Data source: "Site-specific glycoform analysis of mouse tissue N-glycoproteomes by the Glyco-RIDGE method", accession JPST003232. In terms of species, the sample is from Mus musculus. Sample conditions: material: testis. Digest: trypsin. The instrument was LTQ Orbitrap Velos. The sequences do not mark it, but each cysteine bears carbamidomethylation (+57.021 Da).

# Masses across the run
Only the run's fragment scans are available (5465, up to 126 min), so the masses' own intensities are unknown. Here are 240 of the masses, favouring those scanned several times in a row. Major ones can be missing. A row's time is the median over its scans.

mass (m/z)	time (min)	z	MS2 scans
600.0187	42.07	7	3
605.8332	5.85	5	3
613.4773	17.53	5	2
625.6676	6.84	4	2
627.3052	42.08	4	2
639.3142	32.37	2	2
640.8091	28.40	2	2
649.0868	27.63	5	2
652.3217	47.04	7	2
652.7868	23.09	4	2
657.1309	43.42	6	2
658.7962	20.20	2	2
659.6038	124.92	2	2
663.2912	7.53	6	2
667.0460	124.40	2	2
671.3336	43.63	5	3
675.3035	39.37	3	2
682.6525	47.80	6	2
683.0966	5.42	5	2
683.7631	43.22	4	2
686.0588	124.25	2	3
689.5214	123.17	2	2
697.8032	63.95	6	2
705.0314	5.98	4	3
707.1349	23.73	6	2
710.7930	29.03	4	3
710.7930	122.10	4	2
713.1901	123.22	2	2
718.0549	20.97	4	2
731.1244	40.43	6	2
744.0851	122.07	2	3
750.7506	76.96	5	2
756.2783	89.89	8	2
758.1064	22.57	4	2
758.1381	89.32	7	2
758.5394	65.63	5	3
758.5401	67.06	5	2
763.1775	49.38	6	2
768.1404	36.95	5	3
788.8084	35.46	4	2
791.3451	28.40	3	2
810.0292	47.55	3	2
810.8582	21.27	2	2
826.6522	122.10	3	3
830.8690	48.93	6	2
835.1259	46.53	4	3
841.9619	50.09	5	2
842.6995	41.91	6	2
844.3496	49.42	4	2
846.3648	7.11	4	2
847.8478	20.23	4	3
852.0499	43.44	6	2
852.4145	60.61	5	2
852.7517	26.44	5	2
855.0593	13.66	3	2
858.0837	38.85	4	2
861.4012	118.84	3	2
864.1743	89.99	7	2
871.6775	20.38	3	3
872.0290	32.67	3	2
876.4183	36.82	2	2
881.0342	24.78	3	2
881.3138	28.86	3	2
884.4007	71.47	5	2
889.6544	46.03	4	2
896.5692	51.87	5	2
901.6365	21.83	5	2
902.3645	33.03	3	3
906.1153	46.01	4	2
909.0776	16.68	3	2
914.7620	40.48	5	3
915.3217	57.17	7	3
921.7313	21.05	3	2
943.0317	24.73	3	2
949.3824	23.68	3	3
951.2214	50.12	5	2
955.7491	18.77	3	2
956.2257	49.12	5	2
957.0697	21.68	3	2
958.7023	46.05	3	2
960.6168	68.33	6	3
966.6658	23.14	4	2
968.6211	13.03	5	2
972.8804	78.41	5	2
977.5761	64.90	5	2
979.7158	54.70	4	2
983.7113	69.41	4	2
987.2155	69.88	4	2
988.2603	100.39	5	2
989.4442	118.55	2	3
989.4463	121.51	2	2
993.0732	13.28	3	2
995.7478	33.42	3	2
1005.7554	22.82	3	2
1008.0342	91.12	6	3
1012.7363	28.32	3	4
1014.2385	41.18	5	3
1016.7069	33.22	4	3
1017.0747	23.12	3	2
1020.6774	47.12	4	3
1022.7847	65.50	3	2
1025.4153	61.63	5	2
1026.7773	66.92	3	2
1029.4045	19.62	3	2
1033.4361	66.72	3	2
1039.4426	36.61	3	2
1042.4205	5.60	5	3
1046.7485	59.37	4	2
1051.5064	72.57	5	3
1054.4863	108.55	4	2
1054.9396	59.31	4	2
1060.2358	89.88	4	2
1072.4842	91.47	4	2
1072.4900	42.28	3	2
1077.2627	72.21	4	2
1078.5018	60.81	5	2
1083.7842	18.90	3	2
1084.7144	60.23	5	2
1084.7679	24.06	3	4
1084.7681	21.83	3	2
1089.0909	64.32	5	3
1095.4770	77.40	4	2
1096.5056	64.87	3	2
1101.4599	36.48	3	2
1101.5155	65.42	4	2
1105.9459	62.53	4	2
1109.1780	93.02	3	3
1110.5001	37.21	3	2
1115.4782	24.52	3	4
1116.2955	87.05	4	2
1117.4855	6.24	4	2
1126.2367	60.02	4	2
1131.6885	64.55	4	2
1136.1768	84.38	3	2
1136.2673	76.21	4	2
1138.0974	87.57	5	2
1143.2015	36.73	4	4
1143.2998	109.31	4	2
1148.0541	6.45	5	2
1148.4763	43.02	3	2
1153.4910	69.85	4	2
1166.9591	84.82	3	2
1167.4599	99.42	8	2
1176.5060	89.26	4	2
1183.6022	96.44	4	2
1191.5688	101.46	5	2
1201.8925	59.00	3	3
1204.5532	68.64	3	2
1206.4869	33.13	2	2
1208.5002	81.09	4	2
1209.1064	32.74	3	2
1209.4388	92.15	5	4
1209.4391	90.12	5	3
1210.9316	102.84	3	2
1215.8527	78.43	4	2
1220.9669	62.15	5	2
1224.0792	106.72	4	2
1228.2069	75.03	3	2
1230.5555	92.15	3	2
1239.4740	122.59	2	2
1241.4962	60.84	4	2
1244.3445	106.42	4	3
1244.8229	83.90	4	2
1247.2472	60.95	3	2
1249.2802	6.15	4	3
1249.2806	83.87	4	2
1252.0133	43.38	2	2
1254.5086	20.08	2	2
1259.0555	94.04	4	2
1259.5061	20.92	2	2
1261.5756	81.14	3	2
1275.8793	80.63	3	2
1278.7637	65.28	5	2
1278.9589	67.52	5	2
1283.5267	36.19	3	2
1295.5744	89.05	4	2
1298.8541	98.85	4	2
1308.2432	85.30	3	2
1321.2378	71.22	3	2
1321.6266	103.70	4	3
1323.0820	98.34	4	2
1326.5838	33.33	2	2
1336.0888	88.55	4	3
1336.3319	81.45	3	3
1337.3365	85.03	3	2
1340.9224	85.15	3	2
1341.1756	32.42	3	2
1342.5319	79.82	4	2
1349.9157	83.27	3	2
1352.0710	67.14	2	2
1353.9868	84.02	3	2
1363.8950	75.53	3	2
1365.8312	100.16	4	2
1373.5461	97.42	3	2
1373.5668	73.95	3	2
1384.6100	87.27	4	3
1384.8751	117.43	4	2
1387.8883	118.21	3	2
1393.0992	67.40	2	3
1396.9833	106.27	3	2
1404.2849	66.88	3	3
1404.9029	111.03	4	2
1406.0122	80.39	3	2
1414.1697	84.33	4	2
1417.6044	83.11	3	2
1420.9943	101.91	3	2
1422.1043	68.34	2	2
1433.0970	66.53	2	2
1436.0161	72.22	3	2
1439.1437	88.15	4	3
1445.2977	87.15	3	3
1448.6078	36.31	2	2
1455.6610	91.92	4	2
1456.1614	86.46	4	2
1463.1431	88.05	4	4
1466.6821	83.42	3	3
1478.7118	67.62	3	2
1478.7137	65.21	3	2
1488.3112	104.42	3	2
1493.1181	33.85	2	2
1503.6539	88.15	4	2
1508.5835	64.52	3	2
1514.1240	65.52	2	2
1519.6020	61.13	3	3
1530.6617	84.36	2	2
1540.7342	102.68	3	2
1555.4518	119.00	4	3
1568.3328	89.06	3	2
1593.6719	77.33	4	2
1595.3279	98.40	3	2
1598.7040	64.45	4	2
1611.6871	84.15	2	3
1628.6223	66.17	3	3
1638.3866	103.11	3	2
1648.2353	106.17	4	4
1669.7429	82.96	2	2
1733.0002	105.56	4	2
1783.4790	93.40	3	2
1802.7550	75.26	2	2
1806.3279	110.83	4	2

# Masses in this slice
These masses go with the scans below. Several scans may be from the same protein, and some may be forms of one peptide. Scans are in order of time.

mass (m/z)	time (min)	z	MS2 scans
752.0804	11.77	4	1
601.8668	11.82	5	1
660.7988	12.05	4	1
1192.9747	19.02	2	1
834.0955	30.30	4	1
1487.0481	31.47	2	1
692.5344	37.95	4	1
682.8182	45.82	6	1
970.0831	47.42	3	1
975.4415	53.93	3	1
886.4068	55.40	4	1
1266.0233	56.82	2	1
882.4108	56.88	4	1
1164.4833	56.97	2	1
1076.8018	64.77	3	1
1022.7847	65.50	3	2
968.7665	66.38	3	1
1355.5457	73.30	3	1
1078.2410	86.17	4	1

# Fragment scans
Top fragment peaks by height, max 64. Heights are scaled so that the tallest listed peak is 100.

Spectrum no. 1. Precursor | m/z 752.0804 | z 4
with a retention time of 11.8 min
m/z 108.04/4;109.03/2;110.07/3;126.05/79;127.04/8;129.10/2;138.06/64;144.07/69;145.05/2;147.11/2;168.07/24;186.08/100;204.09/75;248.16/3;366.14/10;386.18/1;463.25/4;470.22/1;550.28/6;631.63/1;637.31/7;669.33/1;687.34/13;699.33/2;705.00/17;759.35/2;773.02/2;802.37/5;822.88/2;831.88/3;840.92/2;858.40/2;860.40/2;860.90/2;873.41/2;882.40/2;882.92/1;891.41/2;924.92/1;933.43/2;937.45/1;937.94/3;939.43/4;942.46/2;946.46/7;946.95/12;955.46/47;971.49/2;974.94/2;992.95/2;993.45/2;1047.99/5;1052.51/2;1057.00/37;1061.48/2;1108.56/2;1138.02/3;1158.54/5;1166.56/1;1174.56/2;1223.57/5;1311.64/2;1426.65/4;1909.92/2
ID: NDRSTVANLHDHSSQTK and O-linked sugar of composition HexNAc3Hex3 (+1095.397 Da), position not fixed by the fragments
ID confidence: 0.90
Peaks accounted for:
147.11: y1 +K
248.16: y2 +T
463.25: y4 +SQ
550.28: y5 +S
687.34: y6 +H
802.37: y7 +D
939.43: y8 +H
470.22: y8^2
1052.51: y9 +L
1166.56: y10 +N
840.92: y15^2
386.18: b3 +NDR
858.40: b8
971.49: b9 +L
1108.56: b10 +H
1223.57: b11 +D
831.88: b15^2
882.40: b16^2 +T
129.10: y1-18
669.33: y6-18
822.88: b15-18^2
873.41: b16-18^2
138.06: HexNAc fragment
144.07: HexNAc fragment
168.07: HexNAc-2H2O
186.08: HexNAc-H2O
204.09: HexNAc
366.14: HexHexNAc
637.31: Y0^3
705.00: Y1^3
955.46: Y0^2
1057.00: Y1^2
1909.92: Y0
110.07: imm. H

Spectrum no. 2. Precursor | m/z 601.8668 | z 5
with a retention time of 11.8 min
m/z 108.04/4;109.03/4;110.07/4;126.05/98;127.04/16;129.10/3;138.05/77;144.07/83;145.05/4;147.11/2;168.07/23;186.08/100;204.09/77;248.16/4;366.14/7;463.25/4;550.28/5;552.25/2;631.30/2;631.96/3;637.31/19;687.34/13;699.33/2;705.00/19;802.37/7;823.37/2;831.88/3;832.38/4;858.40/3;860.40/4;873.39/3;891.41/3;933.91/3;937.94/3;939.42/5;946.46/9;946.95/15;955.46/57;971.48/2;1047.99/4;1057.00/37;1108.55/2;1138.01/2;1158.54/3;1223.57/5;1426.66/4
ID: NDRSTVANLHDHSSQTK with O-linked sugar of composition HexNAc3Hex3 (+1095.397 Da); the site is not settled
ID confidence: 0.90
Peaks accounted for:
147.11: y1 +K
248.16: y2 +T
463.25: y4 +SQ
550.28: y5 +S
687.34: y6 +H
802.37: y7 +D
939.42: y8 +H
858.40: b8
971.48: b9 +L
1108.55: b10 +H
1223.57: b11 +D
831.88: b15^2
129.10: y1-18
823.37: b15-17^2
873.39: b16-18^2
138.05: HexNAc fragment
144.07: HexNAc fragment
168.07: HexNAc-2H2O
186.08: HexNAc-H2O
204.09: HexNAc
366.14: HexHexNAc
637.31: Y0^3
705.00: Y1^3
955.46: Y0^2
1057.00: Y1^2
110.07: imm. H
832.38: b15^2 isotope

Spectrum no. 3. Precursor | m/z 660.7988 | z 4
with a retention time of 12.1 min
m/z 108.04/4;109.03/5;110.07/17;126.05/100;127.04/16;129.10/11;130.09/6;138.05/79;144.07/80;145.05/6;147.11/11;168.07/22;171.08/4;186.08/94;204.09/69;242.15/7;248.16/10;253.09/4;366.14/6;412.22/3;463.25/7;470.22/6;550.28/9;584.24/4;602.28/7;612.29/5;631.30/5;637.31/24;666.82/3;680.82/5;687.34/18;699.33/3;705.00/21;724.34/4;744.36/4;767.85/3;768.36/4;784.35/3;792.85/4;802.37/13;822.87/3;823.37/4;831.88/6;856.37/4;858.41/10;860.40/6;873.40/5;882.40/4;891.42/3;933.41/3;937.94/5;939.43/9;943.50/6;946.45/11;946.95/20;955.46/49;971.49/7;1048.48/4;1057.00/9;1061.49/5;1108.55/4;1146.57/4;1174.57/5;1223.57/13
ID: NDRSTVANLHDHSSQTK plus O-linked sugar of composition HexNAc2Hex2 (+730.264 Da), site not determined
ID confidence: 0.90
Peaks accounted for:
147.11: y1 +K
248.16: y2 +T
463.25: y4 +SQ
550.28: y5 +S
687.34: y6 +H
802.37: y7 +D
939.43: y8 +H
470.22: y8^2
744.36: b7
858.41: b8 +N
971.49: b9 +L
1108.55: b10 +H
1223.57: b11 +D
612.29: b11^2
680.82: b12^2 +H
724.34: b13^2 +S
767.85: b14^2 +S
831.88: b15^2 +Q
882.40: b16^2 +T
129.10: y1-18
130.09: y1-17
822.87: b15-18^2
823.37: b15-17^2
873.40: b16-18^2
943.50: a9
138.05: HexNAc fragment
144.07: HexNAc fragment
168.07: HexNAc-2H2O
186.08: HexNAc-H2O
204.09: HexNAc
366.14: HexHexNAc
637.31: Y0^3
705.00: Y1^3
955.46: Y0^2
1057.00: Y1^2
253.09: int HD
110.07: imm. H
768.36: b14^2 isotope

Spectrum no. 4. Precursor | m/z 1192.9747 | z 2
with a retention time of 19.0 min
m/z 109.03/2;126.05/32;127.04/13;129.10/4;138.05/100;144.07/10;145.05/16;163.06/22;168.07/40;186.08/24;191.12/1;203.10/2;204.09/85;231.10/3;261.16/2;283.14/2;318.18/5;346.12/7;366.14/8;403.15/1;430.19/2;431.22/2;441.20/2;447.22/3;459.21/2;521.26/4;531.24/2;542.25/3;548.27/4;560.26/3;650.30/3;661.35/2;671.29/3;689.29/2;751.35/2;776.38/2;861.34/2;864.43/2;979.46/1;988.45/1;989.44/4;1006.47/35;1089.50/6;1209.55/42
ID: TEDLTEGN(+1378.48)K
ID confidence: 0.90
Peaks accounted for:
261.16: y2 +NK
318.18: y3 +G
447.22: y4 +E
548.27: y5 +T
661.35: y6 +L
776.38: y7 +D
231.10: b2 +TE
346.12: b3 +D
459.21: b4 +L
560.26: b5 +T
689.29: b6 +E
129.10: y1-18
430.19: y4-17
531.24: y5-17
441.20: b4-18
542.25: b5-18
671.29: b6-18
203.10: a2
431.22: a4
138.05: HexNAc fragment
144.07: HexNAc fragment
168.07: HexNAc-2H2O
186.08: HexNAc-H2O
204.09: HexNAc
366.14: HexHexNAc
1006.47: Y0
1209.55: Y1

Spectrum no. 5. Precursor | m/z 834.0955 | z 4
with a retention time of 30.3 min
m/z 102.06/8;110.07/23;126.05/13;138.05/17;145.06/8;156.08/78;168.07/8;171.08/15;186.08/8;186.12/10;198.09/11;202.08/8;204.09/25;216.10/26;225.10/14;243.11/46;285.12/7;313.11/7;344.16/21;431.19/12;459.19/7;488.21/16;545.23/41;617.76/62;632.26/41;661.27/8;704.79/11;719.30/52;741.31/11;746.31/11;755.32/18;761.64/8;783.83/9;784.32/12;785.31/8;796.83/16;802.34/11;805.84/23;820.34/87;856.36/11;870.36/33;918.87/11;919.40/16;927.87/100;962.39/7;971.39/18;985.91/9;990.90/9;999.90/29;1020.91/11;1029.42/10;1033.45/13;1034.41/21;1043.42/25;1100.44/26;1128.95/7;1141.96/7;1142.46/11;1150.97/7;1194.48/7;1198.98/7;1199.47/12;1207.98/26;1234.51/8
ID: VCDRERSESDSSTTEDSGSNTNVTSSGGSTSH
ID confidence: 0.99
Peaks accounted for:
156.08: y1 +H
243.11: y2 +S
344.16: y3 +T
431.19: y4 +S
216.10: y4^2
488.21: y5 +G
545.23: y6 +G
632.26: y7 +S
719.30: y8 +S
820.34: y9 +T
919.40: y10 +V
1033.45: y11 +N
1234.51: b10
617.76: b10^2
661.27: b11^2 +S
704.79: b12^2 +S
755.32: b13^2 +T
805.84: b14^2 +T
870.36: b15^2 +E
927.87: b16^2 +D
971.39: b17^2 +S
999.90: b18^2 +G
1043.42: b19^2 +S
1100.44: b20^2 +N
1150.97: b21^2 +T
1207.98: b22^2 +N
225.10: y2-18
802.34: y9-18
746.31: b13-18^2
796.83: b14-18^2
918.87: b16-18^2
962.39: b17-18^2
990.90: b18-18^2
1034.41: b19-18^2
1141.96: b21-18^2
1142.46: b21-17^2
1198.98: b22-18^2
1199.47: b22-17^2
145.06: int SG
202.08: int SN
102.06: imm. E
110.07: imm. H

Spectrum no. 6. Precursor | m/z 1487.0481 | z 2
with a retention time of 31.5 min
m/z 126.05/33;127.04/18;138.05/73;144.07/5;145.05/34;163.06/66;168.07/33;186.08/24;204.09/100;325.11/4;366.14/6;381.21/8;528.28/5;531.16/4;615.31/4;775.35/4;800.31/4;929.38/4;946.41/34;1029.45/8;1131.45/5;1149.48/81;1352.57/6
ID: GN(+2026.69)CSFYAK
ID confidence: 0.90
Peaks accounted for:
381.21: y3 +YAK
528.28: y4 +F
615.31: y5 +S
775.35: y6 +C
800.31: b7
138.05: HexNAc fragment
144.07: HexNAc fragment
168.07: HexNAc-2H2O
186.08: HexNAc-H2O
204.09: HexNAc
366.14: HexHexNAc
946.41: Y0
1149.48: Y1
1352.57: Y2

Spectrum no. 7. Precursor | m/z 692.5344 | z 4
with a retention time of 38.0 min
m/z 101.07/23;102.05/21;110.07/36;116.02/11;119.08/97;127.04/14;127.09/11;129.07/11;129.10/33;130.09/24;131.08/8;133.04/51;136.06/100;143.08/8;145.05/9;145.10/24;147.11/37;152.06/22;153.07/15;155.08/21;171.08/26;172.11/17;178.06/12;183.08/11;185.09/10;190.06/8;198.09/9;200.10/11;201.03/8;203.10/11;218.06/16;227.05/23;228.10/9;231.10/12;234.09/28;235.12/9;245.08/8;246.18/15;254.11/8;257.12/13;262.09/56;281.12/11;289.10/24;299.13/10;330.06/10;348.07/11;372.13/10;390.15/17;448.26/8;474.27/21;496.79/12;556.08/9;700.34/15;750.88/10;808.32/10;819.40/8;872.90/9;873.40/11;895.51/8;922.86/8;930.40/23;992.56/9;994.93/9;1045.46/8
ID: TCQAGCTEDDETSHSDRDIDNNVK
ID confidence: 0.90
Peaks accounted for:
147.11: y1 +K
246.18: y2 +V
474.27: y4 +NN
700.34: y12^2
872.90: y15^2 +DET
930.40: y16^2 +D
994.93: y17^2 +E
1045.46: y18^2 +T
262.09: b2 +TC
390.15: b3 +Q
129.10: y1-18
130.09: y1-17
372.13: b3-18
234.09: a2
257.12: int QAG
289.10: int AGC
101.07: imm. Q
102.05: imm. E
110.07: imm. H
133.04: imm. C(cam)

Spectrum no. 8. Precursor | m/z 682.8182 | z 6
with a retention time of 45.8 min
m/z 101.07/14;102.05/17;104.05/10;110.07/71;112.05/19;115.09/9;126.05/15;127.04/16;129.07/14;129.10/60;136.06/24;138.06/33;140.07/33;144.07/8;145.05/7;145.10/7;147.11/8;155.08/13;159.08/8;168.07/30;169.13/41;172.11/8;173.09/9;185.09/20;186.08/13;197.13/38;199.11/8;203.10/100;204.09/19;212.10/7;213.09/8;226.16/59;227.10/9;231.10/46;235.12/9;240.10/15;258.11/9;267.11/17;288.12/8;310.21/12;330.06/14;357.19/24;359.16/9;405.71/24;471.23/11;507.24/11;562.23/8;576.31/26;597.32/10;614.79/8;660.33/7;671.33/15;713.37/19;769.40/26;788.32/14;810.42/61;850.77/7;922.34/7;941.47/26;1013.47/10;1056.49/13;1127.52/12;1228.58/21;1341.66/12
ID: TEQASEEHEQETAAPEHEGTHPKPVLTADMPHSERGK via the M+1 peak
ID confidence: 0.90
Peaks accounted for:
147.11: y1 +K
576.31: y5
713.37: y6 +H
357.19: y6^2
810.42: y7 +P
405.71: y7^2
941.47: y8 +M
471.23: y8^2
1056.49: y9 +D
1127.52: y10 +A
1228.58: y11 +T
614.79: y11^2
1341.66: y12 +L
671.33: y12^2
769.40: y14^2 +PV
850.77: y23^3
231.10: b2 +TE
359.16: b3 +Q
129.10: y1-18
172.11: y3-17^2
213.09: b2-18
203.10: a2
145.10: int TA-28
155.08: int TA-18
159.08: int AS
169.13: int PV-28
173.09: int TA
197.13: int PV
199.11: int PE-28
226.16: int PK
227.10: int PE
235.12: int HP
240.10: int EQ-18
258.11: int EQ
267.11: int EH
288.12: int ASE
310.21: int PVL
597.32: int PVLTAD
101.07: imm. Q
102.05: imm. E
104.05: imm. M
110.07: imm. H

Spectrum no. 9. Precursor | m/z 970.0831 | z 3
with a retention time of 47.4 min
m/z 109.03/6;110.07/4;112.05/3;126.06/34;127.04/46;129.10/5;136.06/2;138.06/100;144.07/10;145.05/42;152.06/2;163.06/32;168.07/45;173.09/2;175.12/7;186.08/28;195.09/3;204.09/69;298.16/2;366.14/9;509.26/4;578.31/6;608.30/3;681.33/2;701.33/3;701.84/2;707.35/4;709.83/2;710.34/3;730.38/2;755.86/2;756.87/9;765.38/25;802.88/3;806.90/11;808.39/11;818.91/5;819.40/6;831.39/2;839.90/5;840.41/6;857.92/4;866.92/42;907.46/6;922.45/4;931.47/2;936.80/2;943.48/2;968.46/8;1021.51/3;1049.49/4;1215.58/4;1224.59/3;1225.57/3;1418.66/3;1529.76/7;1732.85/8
ID: KWGHN(+1378.48)VTEFQQR
ID confidence: 0.90
Peaks accounted for:
175.12: y1 +R
578.31: y4 +FQQ
707.35: y5 +E
808.39: y6 +T
907.46: y7 +V
1021.51: y8 +N
1215.58: y10 +GH
608.30: y10^2
701.33: y11^2 +W
509.26: b4
298.16: b2-17
138.06: HexNAc fragment
144.07: HexNAc fragment
168.07: HexNAc-2H2O
186.08: HexNAc-H2O
204.09: HexNAc
366.14: HexHexNAc
765.38: Y0^2
866.92: Y1^2
968.46: Y2^2
1049.49: Y3^2
1529.76: Y0
1732.85: Y1
195.09: int GH
110.07: imm. H

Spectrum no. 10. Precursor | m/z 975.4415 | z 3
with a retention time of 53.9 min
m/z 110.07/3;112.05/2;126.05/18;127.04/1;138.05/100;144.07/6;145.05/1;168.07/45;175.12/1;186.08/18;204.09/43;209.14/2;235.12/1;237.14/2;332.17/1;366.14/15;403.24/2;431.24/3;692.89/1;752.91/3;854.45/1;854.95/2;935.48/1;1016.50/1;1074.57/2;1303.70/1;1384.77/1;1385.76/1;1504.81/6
ID: none found

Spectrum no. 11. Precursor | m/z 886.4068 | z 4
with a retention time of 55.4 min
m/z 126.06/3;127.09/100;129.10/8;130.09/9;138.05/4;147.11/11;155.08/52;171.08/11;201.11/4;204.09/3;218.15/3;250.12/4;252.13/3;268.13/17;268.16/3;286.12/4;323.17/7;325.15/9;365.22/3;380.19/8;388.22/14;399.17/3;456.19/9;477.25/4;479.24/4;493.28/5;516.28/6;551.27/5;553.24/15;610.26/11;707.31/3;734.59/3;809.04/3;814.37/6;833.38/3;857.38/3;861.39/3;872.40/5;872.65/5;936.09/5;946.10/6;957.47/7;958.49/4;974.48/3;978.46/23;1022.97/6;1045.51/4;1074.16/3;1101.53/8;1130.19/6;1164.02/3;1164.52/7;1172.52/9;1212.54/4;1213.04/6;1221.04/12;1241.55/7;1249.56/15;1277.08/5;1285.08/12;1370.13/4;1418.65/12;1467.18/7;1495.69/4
ID: GPP(+15.99)GPMGPPGLAGPP(+15.99)GESGREGSP(+15.99)GAEGSP(+15.99)GRDGAP(+15.99)GAK
ID confidence: 0.35
Could also be: other, 0.65
Peaks accounted for:
147.11: y1 +K
218.15: y2 +A
388.22: y4 +P(+15.99)G
516.28: y6 +GA
957.47: y10
479.24: y10^2
1101.53: y12 +GS
551.27: y12^2
1022.97: y22^2
1172.52: y25^2 +P(+15.99)GE
1221.04: y26^2 +P
814.37: y26^3
1249.56: y27^2 +G
833.38: y27^3
1285.08: y28^2 +A
1370.13: y30^2 +GL
1418.65: y31^2 +P
946.10: y31^3
1467.18: y32^2 +P
978.46: y32^3
1495.69: y33^2 +G
1130.19: y37^3
155.08: b2 +GP
268.13: b3 +P(+15.99)
325.15: b4 +G
553.24: b6 +PM
610.26: b7 +G
707.31: b8 +P
861.39: b10 +PG
974.48: b11 +L
1045.51: b12 +A
129.10: y1-18
130.09: y1-17
1164.02: y25-17^2
250.12: b3-18
1212.54: b27-18^2
1213.04: b27-17^2
1241.55: b28-17^2
127.09: a2
171.08: int P(+15.99)G
252.13: int GPP
268.16: int PGL
286.12: int GPM
365.22: int PPGL
399.17: int P(+15.99)GPM
456.19: int P(+15.99)GPMG
493.28: int PPGLAG
1164.52: y25-17^2 isotope

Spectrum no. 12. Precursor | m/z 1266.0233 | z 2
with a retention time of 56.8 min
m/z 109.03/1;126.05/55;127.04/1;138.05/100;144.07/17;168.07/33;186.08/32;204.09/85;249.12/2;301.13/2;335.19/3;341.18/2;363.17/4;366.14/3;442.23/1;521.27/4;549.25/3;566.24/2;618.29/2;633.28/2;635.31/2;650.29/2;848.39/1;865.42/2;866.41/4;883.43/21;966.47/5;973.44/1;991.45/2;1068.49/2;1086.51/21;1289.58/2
ID: TFNWTSK carrying about 1648 Da of N-glycan of unsettled composition
ID confidence: 0.90
Peaks accounted for:
335.19: y3 +TSK
521.27: y4 +W
635.31: y5 +N
249.12: b2 +TF
363.17: b3 +N
549.25: b4 +W
650.29: b5 +T
618.29: y5-17
633.28: b5-17
138.05: HexNAc fragment
144.07: HexNAc fragment
168.07: HexNAc-2H2O
186.08: HexNAc-H2O
204.09: HexNAc
366.14: HexHexNAc
883.43: Y0
1086.51: Y1
1289.58: Y2
301.13: int NW

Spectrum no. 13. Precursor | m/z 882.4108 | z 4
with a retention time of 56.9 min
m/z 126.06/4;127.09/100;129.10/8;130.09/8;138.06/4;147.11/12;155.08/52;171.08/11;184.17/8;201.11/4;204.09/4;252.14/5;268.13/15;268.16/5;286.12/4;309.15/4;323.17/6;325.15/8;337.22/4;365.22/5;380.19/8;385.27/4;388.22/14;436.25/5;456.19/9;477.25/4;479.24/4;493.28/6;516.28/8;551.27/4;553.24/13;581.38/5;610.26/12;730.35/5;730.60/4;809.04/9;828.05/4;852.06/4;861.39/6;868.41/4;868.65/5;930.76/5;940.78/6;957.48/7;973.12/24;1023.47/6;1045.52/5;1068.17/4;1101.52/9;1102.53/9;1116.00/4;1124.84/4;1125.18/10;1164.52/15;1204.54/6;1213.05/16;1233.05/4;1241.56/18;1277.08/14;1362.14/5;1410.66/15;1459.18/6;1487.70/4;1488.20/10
ID: GPP(+15.99)GPMGPPGLAGPPGESGREGSP(+15.99)GAEGSP(+15.99)GRDGAP(+15.99)GAK
ID confidence: 0.65
Could also be: other, 0.35
Peaks accounted for:
147.11: y1 +K
388.22: y4 +P(+15.99)GA
516.28: y6 +GA
957.48: y10
479.24: y10^2
1101.52: y12 +GS
551.27: y12^2
1116.00: y24^2
1164.52: y25^2 +P
1213.05: y26^2 +P
809.04: y26^3
1241.56: y27^2 +G
828.05: y27^3
1277.08: y28^2 +A
1362.14: y30^2 +GL
1410.66: y31^2 +P
940.78: y31^3
1459.18: y32^2 +P
973.12: y32^3
1487.70: y33^2 +G
1068.17: y35^3 +PM
1124.84: y37^3 +P(+15.99)G
155.08: b2 +GP
268.13: b3 +P(+15.99)
325.15: b4 +G
553.24: b6 +PM
610.26: b7 +G
861.39: b10 +PPG
1045.52: b12 +LA
1102.53: b13 +G
1023.47: b34^3
129.10: y1-18
130.09: y1-17
1204.54: b27-18^2
1233.05: b28-18^2
127.09: a2
171.08: int P(+15.99)G
252.14: int GPP
268.16: int PGL
286.12: int GPM
309.15: int GPPG
323.17: int AGPP
365.22: int PPGL
436.25: int PPGLA
456.19: int P(+15.99)GPMG
493.28: int PPGLAG
1125.18: y37^3 isotope
1488.20: y33^2 isotope

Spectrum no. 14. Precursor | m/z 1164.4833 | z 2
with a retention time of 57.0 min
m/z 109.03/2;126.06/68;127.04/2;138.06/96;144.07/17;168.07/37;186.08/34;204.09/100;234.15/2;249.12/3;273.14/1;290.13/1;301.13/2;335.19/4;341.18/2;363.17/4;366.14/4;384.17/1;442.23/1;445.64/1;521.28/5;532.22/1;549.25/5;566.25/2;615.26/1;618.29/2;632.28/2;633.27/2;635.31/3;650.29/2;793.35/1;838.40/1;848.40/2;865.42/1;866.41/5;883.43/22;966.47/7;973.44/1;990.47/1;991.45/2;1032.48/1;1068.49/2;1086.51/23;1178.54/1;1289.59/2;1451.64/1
ID: TFNWTSK carrying about 1445 Da of N-glycan of unsettled composition
ID confidence: 0.90
Peaks accounted for:
234.15: y2 +SK
335.19: y3 +T
521.28: y4 +W
635.31: y5 +N
249.12: b2 +TF
363.17: b3 +N
549.25: b4 +W
650.29: b5 +T
618.29: y5-17
532.22: b4-17
632.28: b5-18
633.27: b5-17
138.06: HexNAc fragment
144.07: HexNAc fragment
168.07: HexNAc-2H2O
186.08: HexNAc-H2O
204.09: HexNAc
366.14: HexHexNAc
883.43: Y0
1086.51: Y1
1289.59: Y2
1451.64: Y3
273.14: int NW-28
301.13: int NW

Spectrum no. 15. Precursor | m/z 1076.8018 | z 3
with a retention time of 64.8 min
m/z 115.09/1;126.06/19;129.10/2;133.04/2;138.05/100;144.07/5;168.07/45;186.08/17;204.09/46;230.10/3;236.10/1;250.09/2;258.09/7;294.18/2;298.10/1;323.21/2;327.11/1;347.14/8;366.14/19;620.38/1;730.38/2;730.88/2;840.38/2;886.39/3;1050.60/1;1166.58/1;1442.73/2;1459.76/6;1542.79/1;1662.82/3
ID: NGTHTLTDINVFK, glycosylated (about 1769 Da of glycan, composition uncertain)
ID confidence: 0.90
Peaks accounted for:
294.18: y2 +FK
620.38: y5 +INV
1050.60: y9
840.38: b8
1166.58: b11 +INV
129.10: y1-18
138.05: HexNAc fragment
144.07: HexNAc fragment
168.07: HexNAc-2H2O
186.08: HexNAc-H2O
204.09: HexNAc
366.14: HexHexNAc
730.38: Y0^2
1459.76: Y0
1662.82: Y1

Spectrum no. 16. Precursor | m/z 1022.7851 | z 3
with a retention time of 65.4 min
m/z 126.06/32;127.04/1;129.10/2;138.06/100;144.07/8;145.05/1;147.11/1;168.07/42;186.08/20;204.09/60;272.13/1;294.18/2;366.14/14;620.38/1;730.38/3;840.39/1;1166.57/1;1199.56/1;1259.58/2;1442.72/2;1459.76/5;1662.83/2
ID: NGTHTLTDINVFK, glycosylated (about 1607 Da of glycan, composition uncertain)
ID confidence: 0.90
Peaks accounted for:
147.11: y1 +K
294.18: y2 +F
620.38: y5 +INV
840.39: b8
1166.57: b11 +INV
129.10: y1-18
138.06: HexNAc fragment
144.07: HexNAc fragment
168.07: HexNAc-2H2O
186.08: HexNAc-H2O
204.09: HexNAc
366.14: HexHexNAc
730.38: Y0^2
1459.76: Y0
1662.83: Y1

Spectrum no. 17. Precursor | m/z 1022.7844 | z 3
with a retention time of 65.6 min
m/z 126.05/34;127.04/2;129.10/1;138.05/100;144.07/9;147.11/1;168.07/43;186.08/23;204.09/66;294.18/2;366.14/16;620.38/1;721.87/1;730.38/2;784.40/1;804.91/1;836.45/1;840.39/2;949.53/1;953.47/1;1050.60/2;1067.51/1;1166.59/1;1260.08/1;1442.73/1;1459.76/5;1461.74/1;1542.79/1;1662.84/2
ID: NGTHTLTDINVFK plus an N-glycan near 1607 Da; its composition is open
ID confidence: 0.90
Peaks accounted for:
147.11: y1 +K
294.18: y2 +F
620.38: y5 +INV
836.45: y7 +TD
949.53: y8 +L
1050.60: y9 +T
840.39: b8
953.47: b9 +I
1067.51: b10 +N
1166.59: b11 +V
129.10: y1-18
138.05: HexNAc fragment
144.07: HexNAc fragment
168.07: HexNAc-2H2O
186.08: HexNAc-H2O
204.09: HexNAc
366.14: HexHexNAc
730.38: Y0^2
1459.76: Y0
1662.84: Y1

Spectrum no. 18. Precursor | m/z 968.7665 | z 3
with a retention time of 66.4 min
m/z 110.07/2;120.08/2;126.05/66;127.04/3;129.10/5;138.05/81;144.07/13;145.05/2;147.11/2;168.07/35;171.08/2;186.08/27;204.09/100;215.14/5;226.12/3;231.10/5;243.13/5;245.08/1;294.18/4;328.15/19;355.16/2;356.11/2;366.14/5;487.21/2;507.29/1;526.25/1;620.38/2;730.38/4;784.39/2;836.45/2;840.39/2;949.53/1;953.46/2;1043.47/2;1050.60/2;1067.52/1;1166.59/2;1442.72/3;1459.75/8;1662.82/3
ID: NGTHTLTDINVFK, glycosylated (about 1445 Da of glycan, composition uncertain)
ID confidence: 0.90
Peaks accounted for:
147.11: y1 +K
294.18: y2 +F
507.29: y4 +NV
620.38: y5 +I
836.45: y7 +TD
949.53: y8 +L
1050.60: y9 +T
840.39: b8
953.46: b9 +I
1067.52: b10 +N
1166.59: b11 +V
129.10: y1-18
138.05: HexNAc fragment
144.07: HexNAc fragment
168.07: HexNAc-2H2O
186.08: HexNAc-H2O
204.09: HexNAc
366.14: HexHexNAc
730.38: Y0^2
1459.75: Y0
1662.82: Y1
215.14: int TL
110.07: imm. H
120.08: imm. F

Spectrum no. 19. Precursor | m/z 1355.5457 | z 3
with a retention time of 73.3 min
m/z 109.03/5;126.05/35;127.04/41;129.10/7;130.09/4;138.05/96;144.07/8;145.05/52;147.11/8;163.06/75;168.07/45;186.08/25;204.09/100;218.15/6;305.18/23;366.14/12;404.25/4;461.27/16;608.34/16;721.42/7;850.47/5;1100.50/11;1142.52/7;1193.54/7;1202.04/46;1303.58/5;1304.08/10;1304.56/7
ID: GN(+1864.63)CTDRNIQCMEIFGVSAK
ID confidence: 0.90
Peaks accounted for:
147.11: y1 +K
218.15: y2 +A
305.18: y3 +S
404.25: y4 +V
461.27: y5 +G
608.34: y6 +F
721.42: y7 +I
850.47: y8 +E
129.10: y1-18
130.09: y1-17
138.05: HexNAc fragment
144.07: HexNAc fragment
168.07: HexNAc-2H2O
186.08: HexNAc-H2O
204.09: HexNAc
366.14: HexHexNAc
1100.50: Y0^2
1202.04: Y1^2
1303.58: Y2^2
1304.08: Y2^2 isotope

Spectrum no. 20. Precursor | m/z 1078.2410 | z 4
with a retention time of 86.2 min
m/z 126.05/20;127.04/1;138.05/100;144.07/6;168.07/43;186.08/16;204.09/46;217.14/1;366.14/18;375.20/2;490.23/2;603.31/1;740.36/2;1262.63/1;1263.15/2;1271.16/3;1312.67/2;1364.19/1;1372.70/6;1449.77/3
ID: MIENGSLSFLPTLRELHLDNNK plus an N-glycan near 1769 Da; its composition is open
ID confidence: 0.90
Peaks accounted for:
375.20: y3 +NNK
490.23: y4 +D
603.31: y5 +L
740.36: y6 +H
1449.77: y12
217.14: a2
138.05: HexNAc fragment
144.07: HexNAc fragment
168.07: HexNAc-2H2O
186.08: HexNAc-H2O
204.09: HexNAc
366.14: HexHexNAc
1271.16: Y0^2
1372.70: Y1^2

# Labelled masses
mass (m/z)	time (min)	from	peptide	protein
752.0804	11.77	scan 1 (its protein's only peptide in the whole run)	NDRSTVANLHDHSSQTK, carrying O-linked sugar of composition HexNAc3Hex3 (+1095.397 Da) at an undetermined site	Spaca7 (rests on one peptide)
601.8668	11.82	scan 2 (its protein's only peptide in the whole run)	NDRSTVANLHDHSSQTK and O-linked sugar of composition HexNAc3Hex3 (+1095.397 Da), position not fixed by the fragments	Spaca7 (rests on one peptide)
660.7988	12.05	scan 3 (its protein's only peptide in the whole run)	NDRSTVANLHDHSSQTK + O-linked sugar of composition HexNAc2Hex2 (+730.264 Da) (site open)	Spaca7 (rests on one peptide)
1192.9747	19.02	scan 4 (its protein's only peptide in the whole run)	TEDLTEGN(+1378.48)K	Suco (rests on one peptide)
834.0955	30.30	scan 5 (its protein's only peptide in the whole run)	VCDRERSESDSSTTEDSGSNTNVTSSGGSTSH	Adam5 (rests on one peptide)
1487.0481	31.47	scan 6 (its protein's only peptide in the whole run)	GN(+2026.69)CSFYAK	Sppl2c (rests on one peptide)
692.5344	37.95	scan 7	TCQAGCTEDDETSHSDRDIDNNVK	Tsx
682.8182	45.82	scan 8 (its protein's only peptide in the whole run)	TEQASEEHEQETAAPEHEGTHPKPVLTADMPHSERGK via the M+1 peak	Akap12 (rests on one peptide)
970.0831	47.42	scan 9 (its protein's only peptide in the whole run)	KWGHN(+1378.48)VTEFQQR	Ero1a (rests on one peptide)
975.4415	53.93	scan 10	not assigned	-
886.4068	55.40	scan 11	GPP(+15.99)GPMGPPGLAGPP(+15.99)GESGREGSP(+15.99)GAEGSP(+15.99)GRDGAP(+15.99)GAK (only a guess)	Col1a1, if the peptide is right
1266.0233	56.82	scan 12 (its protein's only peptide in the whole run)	TFNWTSK with an N-glycan of about 1648 Da, composition not settled	Tex101 (rests on one peptide)
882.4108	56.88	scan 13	GPP(+15.99)GPMGPPGLAGPPGESGREGSP(+15.99)GAEGSP(+15.99)GRDGAP(+15.99)GAK (uncertain)	Col1a1, if the peptide is right
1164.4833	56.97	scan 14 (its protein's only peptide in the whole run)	TFNWTSK, glycosylated (about 1445 Da of glycan, composition uncertain)	Tex101 (rests on one peptide)
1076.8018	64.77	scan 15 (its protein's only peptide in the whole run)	NGTHTLTDINVFK plus an N-glycan near 1769 Da; its composition is open	Cd46 (rests on one peptide)
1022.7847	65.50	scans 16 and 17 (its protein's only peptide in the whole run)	NGTHTLTDINVFK, glycosylated (about 1607 Da of glycan, composition uncertain)	Cd46 (rests on one peptide)
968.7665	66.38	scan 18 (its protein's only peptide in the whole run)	NGTHTLTDINVFK carrying about 1445 Da of N-glycan of unsettled composition	Cd46 (rests on one peptide)
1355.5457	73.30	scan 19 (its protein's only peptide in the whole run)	GN(+1864.63)CTDRNIQCMEIFGVSAK	Adam6a (rests on one peptide)
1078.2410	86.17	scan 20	MIENGSLSFLPTLRELHLDNNK, glycosylated (about 1769 Da of glycan, composition uncertain)	Bgn